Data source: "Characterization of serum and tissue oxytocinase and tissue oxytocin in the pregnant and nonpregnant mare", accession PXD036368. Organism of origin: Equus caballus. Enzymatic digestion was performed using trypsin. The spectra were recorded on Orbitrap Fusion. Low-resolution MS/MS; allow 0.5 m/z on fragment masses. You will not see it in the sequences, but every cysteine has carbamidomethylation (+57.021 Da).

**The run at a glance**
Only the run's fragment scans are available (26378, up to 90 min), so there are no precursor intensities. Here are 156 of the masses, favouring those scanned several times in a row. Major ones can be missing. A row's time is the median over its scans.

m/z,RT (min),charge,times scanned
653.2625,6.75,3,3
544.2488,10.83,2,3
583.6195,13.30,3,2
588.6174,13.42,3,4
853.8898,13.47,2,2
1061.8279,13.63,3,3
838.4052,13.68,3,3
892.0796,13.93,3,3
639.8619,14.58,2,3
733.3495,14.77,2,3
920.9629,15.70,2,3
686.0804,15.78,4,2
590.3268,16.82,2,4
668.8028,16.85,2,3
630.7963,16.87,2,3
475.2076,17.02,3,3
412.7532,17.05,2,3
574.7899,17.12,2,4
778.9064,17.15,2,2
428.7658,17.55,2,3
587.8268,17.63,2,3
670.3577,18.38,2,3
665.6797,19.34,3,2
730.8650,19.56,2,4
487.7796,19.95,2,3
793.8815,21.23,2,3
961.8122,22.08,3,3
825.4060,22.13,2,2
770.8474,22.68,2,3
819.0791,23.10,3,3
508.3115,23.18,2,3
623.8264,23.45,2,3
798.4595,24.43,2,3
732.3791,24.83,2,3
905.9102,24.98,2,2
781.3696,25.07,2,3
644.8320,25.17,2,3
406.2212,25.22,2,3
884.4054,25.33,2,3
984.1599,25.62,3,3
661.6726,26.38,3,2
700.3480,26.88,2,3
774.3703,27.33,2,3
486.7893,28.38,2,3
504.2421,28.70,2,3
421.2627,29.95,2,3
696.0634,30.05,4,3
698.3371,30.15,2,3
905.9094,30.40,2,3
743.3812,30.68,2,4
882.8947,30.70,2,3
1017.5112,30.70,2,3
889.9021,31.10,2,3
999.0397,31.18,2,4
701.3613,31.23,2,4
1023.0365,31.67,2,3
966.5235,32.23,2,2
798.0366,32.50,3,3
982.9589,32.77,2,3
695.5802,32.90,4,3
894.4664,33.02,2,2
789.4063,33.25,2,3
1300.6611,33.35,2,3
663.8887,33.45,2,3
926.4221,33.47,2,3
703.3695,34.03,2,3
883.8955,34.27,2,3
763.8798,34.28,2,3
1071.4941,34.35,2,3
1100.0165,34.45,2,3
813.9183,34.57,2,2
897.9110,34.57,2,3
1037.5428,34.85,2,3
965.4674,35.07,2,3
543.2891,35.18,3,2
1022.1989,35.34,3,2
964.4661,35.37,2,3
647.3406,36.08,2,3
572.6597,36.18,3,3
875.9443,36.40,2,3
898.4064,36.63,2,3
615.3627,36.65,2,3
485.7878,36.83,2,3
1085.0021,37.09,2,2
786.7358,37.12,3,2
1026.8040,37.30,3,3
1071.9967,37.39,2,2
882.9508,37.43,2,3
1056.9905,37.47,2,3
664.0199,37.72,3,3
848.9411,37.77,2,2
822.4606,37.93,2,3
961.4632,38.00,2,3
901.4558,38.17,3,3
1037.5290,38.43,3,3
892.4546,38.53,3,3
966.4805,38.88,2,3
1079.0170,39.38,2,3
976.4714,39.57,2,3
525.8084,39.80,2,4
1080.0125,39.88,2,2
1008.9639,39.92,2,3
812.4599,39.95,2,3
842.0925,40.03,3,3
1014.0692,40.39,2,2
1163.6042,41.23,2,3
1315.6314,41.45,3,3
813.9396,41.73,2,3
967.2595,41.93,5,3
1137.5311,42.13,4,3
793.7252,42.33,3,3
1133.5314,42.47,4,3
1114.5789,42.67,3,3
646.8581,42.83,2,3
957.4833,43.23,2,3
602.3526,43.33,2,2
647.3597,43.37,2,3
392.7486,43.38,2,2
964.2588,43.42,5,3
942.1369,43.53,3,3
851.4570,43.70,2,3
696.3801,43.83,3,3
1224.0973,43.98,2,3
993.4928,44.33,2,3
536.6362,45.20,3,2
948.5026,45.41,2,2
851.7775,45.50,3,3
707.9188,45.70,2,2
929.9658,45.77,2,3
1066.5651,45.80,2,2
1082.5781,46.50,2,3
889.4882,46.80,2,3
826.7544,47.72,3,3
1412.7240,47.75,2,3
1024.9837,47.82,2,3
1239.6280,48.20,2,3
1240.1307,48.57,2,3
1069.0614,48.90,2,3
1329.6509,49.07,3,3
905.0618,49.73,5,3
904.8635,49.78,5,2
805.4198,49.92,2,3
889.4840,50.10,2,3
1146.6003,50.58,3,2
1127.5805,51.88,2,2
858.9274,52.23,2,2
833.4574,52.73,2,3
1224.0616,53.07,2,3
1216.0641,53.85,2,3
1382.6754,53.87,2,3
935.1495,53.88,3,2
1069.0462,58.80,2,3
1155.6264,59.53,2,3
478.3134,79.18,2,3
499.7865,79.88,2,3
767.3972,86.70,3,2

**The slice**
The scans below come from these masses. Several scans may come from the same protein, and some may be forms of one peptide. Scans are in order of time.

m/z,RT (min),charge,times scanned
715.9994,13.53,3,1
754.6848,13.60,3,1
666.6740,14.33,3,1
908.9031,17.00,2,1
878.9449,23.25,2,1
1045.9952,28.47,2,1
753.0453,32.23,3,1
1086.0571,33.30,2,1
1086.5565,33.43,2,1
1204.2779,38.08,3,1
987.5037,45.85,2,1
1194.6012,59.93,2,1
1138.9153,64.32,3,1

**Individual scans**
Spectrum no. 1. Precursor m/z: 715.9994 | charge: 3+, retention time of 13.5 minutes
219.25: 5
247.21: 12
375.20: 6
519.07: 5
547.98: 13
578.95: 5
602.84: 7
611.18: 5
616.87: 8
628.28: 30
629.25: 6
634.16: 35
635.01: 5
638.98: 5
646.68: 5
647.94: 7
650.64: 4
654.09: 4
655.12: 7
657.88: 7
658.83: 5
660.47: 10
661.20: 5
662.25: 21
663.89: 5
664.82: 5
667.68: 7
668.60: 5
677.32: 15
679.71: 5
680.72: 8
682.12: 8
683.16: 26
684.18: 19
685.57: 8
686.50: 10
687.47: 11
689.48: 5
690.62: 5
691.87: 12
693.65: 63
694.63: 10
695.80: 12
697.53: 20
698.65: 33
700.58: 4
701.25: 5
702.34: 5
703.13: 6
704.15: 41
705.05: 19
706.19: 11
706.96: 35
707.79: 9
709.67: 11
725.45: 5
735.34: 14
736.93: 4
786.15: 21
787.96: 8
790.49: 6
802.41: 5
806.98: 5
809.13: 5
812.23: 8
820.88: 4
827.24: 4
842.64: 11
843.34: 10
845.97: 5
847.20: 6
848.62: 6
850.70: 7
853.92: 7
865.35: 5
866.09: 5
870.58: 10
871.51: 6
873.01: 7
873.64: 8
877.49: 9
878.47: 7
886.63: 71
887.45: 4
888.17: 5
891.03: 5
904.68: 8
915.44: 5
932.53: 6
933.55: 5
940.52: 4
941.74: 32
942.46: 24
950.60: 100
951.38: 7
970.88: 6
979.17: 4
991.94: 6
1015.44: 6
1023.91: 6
Plausible peptides:
* VFQSNTSQEQVYNDCAKK [very strong, 99%]
Peak annotations: b2 247.21; b3 375.20; y10 2+ 628.28; y16 3+ 634.16; b6 677.32; y11 2+ 691.87; b12-H2O 2+ 697.53; y6 or y12 2+ 735.34; y13 2+ 786.15; y14 2+ 843.34; y15-H2O 2+ 877.49; y15 2+ 886.63; y16 2+ 950.60

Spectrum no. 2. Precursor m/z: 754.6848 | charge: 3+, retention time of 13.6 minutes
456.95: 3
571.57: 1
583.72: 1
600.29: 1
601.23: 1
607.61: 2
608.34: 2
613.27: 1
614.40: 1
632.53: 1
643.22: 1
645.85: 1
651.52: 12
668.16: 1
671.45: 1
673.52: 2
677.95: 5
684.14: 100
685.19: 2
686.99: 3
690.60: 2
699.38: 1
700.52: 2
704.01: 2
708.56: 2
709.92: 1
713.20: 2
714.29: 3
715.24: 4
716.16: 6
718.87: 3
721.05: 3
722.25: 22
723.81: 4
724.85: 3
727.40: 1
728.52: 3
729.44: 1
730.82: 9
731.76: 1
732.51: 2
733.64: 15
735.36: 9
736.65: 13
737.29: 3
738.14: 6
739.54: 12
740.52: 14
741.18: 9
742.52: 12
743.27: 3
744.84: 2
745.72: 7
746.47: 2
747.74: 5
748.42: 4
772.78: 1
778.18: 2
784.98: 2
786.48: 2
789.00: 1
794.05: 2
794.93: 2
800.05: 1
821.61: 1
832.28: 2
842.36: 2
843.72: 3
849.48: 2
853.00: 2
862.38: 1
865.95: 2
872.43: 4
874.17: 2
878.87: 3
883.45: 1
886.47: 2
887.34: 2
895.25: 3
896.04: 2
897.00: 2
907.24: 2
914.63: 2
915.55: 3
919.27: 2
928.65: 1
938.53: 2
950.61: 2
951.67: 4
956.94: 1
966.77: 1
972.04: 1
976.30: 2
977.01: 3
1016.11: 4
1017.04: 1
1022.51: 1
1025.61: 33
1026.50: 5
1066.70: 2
Plausible peptides:
* VLEDHGMPMDDDQYALLTAK [strong, 85%]
* something unlisted [very weak, 15%]
Peak annotations: b6 651.52; y18 3+ 684.14; b13-H2O 2+ or b13-NH3 2+ 733.64; y13 2+ 741.18; b13 2+ 742.52; y18 2+ 1025.61

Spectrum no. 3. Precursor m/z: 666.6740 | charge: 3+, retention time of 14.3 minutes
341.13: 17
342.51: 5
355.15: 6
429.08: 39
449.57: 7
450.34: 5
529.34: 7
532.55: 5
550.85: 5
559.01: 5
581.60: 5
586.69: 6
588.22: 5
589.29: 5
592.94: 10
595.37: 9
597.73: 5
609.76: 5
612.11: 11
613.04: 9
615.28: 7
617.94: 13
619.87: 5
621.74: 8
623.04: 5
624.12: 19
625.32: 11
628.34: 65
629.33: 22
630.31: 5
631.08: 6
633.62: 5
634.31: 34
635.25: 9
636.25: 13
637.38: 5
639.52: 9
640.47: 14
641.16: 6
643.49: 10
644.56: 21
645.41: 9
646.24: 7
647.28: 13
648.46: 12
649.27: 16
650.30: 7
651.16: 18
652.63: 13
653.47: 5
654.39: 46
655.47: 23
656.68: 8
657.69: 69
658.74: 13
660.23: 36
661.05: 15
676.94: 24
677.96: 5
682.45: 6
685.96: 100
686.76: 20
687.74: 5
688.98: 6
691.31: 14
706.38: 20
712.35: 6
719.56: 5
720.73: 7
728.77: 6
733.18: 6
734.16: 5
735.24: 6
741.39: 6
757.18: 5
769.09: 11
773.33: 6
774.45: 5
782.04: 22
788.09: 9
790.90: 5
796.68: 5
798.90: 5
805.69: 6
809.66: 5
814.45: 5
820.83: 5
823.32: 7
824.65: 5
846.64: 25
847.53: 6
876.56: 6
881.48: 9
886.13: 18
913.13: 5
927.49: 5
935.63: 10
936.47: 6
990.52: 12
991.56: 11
Plausible peptides:
* NLREDIRPEVPKDECK [very strong, 99%]
Peak annotations: b10 2+ 612.11; b5 628.34; b11 2+ 660.23; y11 2+ 685.96; b6 741.39; b13 2+ 782.04; b14 2+ 846.64; y14 2+ 886.13

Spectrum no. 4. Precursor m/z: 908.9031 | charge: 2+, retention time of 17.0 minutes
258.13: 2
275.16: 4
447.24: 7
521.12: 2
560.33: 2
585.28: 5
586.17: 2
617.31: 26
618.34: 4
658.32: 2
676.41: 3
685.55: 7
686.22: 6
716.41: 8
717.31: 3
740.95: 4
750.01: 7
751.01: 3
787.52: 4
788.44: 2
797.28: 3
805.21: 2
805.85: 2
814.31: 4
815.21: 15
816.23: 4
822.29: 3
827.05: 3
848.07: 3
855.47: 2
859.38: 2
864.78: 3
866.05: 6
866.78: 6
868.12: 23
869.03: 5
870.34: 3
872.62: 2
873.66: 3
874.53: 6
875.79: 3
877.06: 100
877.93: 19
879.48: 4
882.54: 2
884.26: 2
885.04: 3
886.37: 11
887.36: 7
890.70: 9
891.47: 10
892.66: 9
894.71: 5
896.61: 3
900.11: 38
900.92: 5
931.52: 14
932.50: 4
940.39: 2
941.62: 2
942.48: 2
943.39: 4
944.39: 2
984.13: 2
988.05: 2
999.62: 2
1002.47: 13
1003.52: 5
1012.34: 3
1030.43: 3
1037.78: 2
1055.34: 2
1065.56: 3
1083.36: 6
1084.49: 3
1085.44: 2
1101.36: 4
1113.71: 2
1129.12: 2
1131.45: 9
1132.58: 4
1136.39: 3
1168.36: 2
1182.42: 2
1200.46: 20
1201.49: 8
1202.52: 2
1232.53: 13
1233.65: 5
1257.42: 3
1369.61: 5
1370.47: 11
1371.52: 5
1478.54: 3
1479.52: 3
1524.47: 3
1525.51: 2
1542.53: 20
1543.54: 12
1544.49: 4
Plausible peptides:
* [+42.0106]-M[+15.9949]EEHTEAGSAVGLGDQK [very strong, 99%]
Peak annotations: y2-NH3 258.13; y2 275.16; y4 447.24; y5 560.33; b4 585.28; b4 isotope 586.17; y6 617.31; y6 isotope 618.34; a5 658.32; b5 686.22; y7 716.41; y7 isotope 717.31; y8 787.52; y8 isotope 788.44; b6-H2O 797.28; y16 2+ 814.31; b6 815.21; b6 isotope 816.23; y9 874.53; b7 886.37; b7 isotope 887.36; p-H2O 2+ 900.11; y10 931.52; y10 isotope 932.50; b8 943.39; b8 isotope 944.39; y11 1002.47; y11 isotope 1003.52; b9-H2O 1012.34; b9 1030.43; b10-H2O 1083.36; b10-H2O isotope 1084.49; b10 1101.36; y12 1131.45; y12 isotope 1132.58; b11-H2O 1182.42; b11 1200.46; b11 isotope 1201.49; y13 1232.53; y13 isotope 1233.65; b12 1257.42; y14 1369.61; b13 1370.47; b13 isotope 1371.52; b15 1542.53; b15 isotope 1543.54

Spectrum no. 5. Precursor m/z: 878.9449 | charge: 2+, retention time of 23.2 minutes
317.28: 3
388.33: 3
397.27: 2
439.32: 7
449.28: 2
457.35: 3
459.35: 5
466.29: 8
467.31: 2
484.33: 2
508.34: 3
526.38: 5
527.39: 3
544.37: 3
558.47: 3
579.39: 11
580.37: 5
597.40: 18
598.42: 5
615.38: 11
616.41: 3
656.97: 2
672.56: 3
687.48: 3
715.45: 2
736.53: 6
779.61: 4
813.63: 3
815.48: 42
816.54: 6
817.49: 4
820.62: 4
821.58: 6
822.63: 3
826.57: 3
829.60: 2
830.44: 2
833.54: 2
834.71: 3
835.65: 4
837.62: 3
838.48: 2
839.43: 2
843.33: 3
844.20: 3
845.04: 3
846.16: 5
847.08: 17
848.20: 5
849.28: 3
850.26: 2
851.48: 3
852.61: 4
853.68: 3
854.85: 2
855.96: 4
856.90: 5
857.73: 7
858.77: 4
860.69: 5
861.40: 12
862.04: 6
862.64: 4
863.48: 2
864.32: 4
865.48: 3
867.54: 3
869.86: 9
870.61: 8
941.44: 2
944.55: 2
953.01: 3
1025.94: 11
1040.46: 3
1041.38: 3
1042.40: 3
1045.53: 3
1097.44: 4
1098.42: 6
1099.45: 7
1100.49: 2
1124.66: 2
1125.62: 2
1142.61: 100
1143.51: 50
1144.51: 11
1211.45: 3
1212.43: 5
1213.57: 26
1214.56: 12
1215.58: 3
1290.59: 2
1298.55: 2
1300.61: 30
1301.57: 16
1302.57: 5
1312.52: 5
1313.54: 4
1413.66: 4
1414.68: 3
Plausible peptides:
* AGAGSLSAPTQEEVAAAAR [very strong, 99%]
Peak annotations: y3 317.28; y4 388.33; b6-H2O 439.32; b6 457.35; y5 459.35; b7-H2O 526.38; b7 544.37; y6 558.47; b8-H2O 597.40; b8-H2O isotope 598.42; b8 615.38; b8 isotope 616.41; y7 687.48; p-H2O 2+ 869.86; b11 941.44; y9 944.55; y10 1045.53; y11-H2O 1124.66; y11 1142.61; y11 isotope 1143.51; y12 1213.57; y12 isotope 1214.56; b14 1298.55; y13 1300.61; y13 isotope 1301.57; y14 1413.66; y14 isotope 1414.68

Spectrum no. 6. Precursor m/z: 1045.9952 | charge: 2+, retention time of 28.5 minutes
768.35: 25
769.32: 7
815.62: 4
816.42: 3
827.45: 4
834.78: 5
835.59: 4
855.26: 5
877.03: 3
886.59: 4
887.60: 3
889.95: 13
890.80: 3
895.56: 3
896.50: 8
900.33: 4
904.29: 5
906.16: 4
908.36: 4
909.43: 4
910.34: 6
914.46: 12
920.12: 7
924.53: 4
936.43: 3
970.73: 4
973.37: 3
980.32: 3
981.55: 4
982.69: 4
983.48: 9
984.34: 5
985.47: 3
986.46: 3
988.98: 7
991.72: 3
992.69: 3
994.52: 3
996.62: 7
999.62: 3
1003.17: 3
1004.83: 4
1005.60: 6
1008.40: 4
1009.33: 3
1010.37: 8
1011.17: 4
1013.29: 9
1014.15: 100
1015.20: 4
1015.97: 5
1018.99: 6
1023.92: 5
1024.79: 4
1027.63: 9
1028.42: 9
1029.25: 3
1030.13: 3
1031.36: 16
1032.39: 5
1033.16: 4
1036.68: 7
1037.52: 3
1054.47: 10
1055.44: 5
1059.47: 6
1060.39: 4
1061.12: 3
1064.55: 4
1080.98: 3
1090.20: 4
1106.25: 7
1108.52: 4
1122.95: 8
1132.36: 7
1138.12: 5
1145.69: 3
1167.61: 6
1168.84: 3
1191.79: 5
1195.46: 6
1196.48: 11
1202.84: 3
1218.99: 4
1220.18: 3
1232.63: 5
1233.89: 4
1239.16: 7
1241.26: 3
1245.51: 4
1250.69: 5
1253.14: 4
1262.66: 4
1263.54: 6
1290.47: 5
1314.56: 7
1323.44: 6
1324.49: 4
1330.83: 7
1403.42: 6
Plausible peptides:
* FQGEDTVM[+15.9949]IASKPYAFDR [very strong, 99%]
Peak annotations: y6 768.35; y6 isotope 769.32; y8 983.48; y8 isotope 984.34; y9 1054.47; y9 isotope 1055.44; b10 1108.52; b11 1195.46

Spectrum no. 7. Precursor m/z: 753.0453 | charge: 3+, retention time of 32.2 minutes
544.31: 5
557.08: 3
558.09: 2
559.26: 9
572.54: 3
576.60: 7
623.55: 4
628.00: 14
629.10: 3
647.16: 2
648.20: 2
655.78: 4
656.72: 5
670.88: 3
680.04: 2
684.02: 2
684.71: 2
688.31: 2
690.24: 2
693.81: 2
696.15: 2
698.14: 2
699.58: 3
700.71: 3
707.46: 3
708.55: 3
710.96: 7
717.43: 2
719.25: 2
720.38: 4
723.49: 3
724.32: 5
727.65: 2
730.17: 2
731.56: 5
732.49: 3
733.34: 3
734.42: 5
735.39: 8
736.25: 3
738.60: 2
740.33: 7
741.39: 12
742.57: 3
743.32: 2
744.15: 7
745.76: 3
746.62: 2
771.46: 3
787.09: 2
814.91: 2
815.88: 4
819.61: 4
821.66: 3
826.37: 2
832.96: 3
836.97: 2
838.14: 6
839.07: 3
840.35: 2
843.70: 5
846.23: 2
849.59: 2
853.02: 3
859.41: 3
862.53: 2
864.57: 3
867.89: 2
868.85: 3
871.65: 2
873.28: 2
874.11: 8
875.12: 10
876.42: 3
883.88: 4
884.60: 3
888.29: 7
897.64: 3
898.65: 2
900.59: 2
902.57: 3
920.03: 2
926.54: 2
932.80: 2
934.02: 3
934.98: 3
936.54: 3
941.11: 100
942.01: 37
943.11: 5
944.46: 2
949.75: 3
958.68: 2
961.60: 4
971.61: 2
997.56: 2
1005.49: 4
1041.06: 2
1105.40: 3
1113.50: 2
Plausible peptides: unidentified

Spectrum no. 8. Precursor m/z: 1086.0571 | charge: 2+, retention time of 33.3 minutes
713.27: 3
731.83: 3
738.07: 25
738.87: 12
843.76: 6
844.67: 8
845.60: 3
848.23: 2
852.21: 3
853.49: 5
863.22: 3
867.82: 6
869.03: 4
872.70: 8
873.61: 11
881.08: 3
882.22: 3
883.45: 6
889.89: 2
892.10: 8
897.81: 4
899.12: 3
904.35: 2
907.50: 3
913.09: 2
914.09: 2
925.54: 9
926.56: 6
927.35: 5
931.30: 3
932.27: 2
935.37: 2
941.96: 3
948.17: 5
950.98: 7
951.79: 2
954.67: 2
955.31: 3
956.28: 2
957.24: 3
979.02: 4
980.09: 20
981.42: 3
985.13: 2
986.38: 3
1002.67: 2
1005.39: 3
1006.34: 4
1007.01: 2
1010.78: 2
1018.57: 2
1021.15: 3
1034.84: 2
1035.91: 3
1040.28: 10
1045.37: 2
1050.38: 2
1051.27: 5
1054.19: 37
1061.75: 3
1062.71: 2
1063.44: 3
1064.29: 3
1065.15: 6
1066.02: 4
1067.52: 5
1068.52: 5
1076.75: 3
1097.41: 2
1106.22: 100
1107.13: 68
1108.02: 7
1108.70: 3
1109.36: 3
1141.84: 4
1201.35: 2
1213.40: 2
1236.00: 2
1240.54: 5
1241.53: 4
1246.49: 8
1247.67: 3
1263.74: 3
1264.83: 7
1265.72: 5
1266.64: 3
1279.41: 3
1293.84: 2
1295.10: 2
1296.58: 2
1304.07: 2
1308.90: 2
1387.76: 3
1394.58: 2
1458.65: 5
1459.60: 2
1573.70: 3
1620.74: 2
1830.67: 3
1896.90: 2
Plausible peptides:
* IVKGEADAM[+15.9949]SLDGGFIYIAGK [strong, 90%]
Peak annotations: b7 713.27; y9 925.54; y9 isotope 926.56; b9 931.30; b9 isotope 932.27; y19 2+ 980.09; y10 1040.28; y12 1240.54; y12 isotope 1241.53; b12 1246.49; b12 isotope 1247.67; y13 1387.76; y14 1458.65; y14 isotope 1459.60; y15 1573.70; b16 1620.74; b18 1896.90

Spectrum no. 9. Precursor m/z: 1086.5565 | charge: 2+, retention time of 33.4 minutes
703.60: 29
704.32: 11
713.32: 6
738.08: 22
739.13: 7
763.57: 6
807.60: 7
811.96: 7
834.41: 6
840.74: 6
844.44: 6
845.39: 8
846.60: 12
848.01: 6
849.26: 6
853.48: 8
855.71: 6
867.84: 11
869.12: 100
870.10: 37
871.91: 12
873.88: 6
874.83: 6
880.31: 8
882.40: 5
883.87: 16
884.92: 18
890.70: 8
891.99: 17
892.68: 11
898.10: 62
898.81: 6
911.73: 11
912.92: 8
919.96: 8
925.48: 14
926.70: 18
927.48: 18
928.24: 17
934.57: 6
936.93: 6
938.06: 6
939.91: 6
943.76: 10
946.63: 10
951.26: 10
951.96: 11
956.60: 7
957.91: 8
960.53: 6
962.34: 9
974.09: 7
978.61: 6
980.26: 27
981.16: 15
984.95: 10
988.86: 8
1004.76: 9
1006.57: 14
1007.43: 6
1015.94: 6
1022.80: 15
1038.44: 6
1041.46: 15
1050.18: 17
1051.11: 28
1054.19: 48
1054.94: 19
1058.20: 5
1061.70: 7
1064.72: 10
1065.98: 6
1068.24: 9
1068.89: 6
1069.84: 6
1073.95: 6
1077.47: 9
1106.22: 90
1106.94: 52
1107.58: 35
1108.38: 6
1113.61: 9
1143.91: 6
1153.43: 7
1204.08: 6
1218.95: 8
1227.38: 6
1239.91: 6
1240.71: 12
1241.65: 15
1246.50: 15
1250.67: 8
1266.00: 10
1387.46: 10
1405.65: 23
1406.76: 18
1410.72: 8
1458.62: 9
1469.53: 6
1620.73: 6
Plausible peptides:
* IVKGEADAM[+15.9949]SLDGGFIYIAGK via the M+1 peak [strong, 85%]
* something unlisted [very weak, 15%]
Peak annotations: b7 713.32; y9 925.48; y19 2+ 980.26; b11-H2O 1113.61; y12 1240.71; b12 1246.50; y14 1458.62; b16 1620.73

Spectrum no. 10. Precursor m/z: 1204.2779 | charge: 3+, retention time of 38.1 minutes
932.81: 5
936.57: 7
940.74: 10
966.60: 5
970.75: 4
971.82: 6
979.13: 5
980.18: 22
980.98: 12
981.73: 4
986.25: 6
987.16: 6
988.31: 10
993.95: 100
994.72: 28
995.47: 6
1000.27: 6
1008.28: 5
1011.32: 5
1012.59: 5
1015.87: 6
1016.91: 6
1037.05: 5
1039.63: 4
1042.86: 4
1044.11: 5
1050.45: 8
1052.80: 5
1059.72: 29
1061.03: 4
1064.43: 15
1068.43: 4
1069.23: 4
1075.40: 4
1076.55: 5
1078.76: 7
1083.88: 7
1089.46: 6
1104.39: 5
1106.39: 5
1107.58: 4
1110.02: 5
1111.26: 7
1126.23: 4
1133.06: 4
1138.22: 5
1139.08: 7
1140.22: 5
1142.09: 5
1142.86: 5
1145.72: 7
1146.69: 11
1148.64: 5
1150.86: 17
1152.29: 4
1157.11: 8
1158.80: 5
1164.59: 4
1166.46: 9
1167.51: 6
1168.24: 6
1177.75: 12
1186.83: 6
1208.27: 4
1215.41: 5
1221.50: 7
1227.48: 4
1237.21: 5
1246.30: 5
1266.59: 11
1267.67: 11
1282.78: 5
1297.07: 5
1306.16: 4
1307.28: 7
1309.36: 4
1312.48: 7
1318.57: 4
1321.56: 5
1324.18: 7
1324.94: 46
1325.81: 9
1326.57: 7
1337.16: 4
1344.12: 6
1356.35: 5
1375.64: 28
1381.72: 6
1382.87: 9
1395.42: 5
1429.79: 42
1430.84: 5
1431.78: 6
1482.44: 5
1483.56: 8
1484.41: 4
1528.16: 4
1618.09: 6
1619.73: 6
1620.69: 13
Plausible peptides:
* ANLEAFTVDKDITITNDKPAATIGVTGNFTDAER via the M+2 peak [moderate, 65%]
* something unlisted [very weak, 35%]
Peak annotations: y19-H2O 2+ 980.18; b10 1089.46; y22 2+ 1146.69; y11 1166.46; y11 isotope 1167.51; y25 2+ 1324.94; y16 1619.73

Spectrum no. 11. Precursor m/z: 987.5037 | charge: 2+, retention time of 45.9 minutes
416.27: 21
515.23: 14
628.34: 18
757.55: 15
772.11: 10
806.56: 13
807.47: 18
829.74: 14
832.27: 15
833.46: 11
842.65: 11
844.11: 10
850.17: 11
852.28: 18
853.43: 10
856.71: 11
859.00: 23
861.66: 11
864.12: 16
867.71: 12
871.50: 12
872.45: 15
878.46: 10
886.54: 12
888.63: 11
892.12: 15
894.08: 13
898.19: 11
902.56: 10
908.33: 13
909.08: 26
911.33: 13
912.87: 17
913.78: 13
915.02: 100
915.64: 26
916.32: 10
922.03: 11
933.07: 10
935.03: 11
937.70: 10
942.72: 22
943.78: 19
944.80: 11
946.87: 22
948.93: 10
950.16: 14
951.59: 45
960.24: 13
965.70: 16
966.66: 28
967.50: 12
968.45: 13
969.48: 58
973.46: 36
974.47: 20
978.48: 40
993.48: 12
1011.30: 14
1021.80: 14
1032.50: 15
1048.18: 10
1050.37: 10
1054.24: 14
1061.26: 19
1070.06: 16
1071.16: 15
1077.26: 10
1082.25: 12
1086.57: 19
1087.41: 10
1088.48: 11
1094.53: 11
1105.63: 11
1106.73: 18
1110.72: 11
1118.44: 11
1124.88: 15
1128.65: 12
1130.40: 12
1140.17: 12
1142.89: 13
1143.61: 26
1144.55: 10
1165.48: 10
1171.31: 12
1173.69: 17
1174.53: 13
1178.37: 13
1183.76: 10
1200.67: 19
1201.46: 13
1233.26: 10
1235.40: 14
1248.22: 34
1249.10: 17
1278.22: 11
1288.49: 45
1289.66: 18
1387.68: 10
Plausible peptides:
* QLEESVDSLSEELVQLR [very strong, 99%]
Peak annotations: y3 416.27; y4 515.23; y5 628.34; y7 886.54; y8 973.46; y8 isotope 974.47; p-H2O 2+ 978.48; y9 1086.57; y9 isotope 1087.41; b10 1088.48; y10 1173.69; y10 isotope 1174.53; y11 1288.49; y11 isotope 1289.66; y12 1387.68

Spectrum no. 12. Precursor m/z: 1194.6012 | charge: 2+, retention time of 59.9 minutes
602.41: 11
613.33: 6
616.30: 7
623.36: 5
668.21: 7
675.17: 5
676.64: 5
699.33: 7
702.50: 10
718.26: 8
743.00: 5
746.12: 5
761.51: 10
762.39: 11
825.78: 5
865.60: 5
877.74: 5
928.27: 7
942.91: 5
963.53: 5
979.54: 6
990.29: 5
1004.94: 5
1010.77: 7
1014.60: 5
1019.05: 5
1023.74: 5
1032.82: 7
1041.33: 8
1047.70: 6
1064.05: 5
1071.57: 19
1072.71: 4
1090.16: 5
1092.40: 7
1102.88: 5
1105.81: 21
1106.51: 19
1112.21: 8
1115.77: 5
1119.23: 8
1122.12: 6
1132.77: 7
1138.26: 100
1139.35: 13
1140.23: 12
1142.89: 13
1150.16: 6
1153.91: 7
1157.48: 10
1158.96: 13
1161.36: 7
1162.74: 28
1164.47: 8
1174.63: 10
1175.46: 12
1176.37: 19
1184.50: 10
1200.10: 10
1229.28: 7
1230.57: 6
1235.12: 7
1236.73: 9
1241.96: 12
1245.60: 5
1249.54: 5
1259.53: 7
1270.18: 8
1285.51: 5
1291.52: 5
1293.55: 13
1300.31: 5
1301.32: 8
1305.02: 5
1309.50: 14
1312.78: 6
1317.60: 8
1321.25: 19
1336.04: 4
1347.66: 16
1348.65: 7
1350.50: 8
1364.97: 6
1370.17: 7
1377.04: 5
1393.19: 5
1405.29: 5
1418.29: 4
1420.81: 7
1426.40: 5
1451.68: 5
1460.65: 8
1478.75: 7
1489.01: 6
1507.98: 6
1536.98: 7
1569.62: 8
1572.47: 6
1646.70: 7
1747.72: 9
Plausible peptides:
* IPPAM[+15.9949]DTWLYLGYEYVTAIR [strong, 90%]
Peak annotations: a6 613.33; b6-H2O 623.36; b8 928.27; y8 1014.60; y9 1071.57; y9 isotope 1072.71; y19 2+ 1138.26; y10 1184.50; b11 1317.60; y11 1347.66; y11 isotope 1348.65; y12 1460.65; y13 1646.70; y14 1747.72

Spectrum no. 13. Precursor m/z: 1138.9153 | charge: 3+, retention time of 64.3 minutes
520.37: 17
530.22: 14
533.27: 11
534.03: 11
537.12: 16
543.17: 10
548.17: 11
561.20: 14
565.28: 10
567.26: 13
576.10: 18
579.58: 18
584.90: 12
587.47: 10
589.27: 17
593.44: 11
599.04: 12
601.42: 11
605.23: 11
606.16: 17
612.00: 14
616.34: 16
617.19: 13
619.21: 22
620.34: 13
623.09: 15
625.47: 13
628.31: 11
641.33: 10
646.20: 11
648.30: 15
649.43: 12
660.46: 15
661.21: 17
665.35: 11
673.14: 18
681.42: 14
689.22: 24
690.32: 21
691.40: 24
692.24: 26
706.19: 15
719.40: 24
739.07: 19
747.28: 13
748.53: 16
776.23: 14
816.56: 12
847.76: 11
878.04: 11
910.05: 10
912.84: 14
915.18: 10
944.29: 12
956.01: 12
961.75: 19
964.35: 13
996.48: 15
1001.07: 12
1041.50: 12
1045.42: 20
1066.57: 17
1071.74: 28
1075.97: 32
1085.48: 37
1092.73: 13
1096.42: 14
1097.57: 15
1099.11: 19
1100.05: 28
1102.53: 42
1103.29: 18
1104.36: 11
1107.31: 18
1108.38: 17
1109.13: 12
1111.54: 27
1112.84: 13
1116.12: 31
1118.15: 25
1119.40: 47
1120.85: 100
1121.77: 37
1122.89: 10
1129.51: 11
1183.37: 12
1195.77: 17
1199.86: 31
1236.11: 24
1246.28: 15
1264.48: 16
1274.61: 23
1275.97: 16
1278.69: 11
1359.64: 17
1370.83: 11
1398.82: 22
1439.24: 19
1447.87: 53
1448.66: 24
Plausible peptides: none found

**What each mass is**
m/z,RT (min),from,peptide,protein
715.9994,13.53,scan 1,VFQSNTSQEQVYNDCAKK,KIF5B
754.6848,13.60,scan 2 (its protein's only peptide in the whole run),VLEDHGMPMDDDQYALLTAK,EFCAB6 (rests on one peptide)
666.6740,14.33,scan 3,NLREDIRPEVPKDECK,TF
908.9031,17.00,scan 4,[+42.0106]-M[+15.9949]EEHTEAGSAVGLGDQK,SLC5A2
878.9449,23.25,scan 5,AGAGSLSAPTQEEVAAAAR,SLC5A2
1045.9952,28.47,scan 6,FQGEDTVM[+15.9949]IASKPYAFDR,KIF5B
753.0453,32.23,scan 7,unlabelled,-
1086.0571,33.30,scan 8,IVKGEADAM[+15.9949]SLDGGFIYIAGK,TF
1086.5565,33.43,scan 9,IVKGEADAM[+15.9949]SLDGGFIYIAGK via the M+1 peak,TF
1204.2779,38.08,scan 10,ANLEAFTVDKDITITNDKPAATIGVTGNFTDAER via the M+2 peak (uncertain),"KIF5B, if the peptide is right"
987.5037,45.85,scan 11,QLEESVDSLSEELVQLR,KIF5B
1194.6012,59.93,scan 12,IPPAM[+15.9949]DTWLYLGYEYVTAIR,TF
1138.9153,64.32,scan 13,unlabelled,-

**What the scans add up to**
- Scans 1, 6 and 11: 3 peptides of Kinesin-like protein (KIF5B, A0A9L0RR41). These scans cover residues 33-68 and 659-675 of its 964 residues. Scan 10 may belong here too.
- Scans 3, 8, 9 and 12: 3 peptides of Serotransferrin (TF, P27425). These scans cover residues 326-361 and 402-422 of its 706 residues.
- Scans 4 and 5: 2 peptides of Sodium/glucose cotransporter 2 (SLC5A2, F6S4E1). These scans cover residues 1-17 and 621-639 of its 673 residues.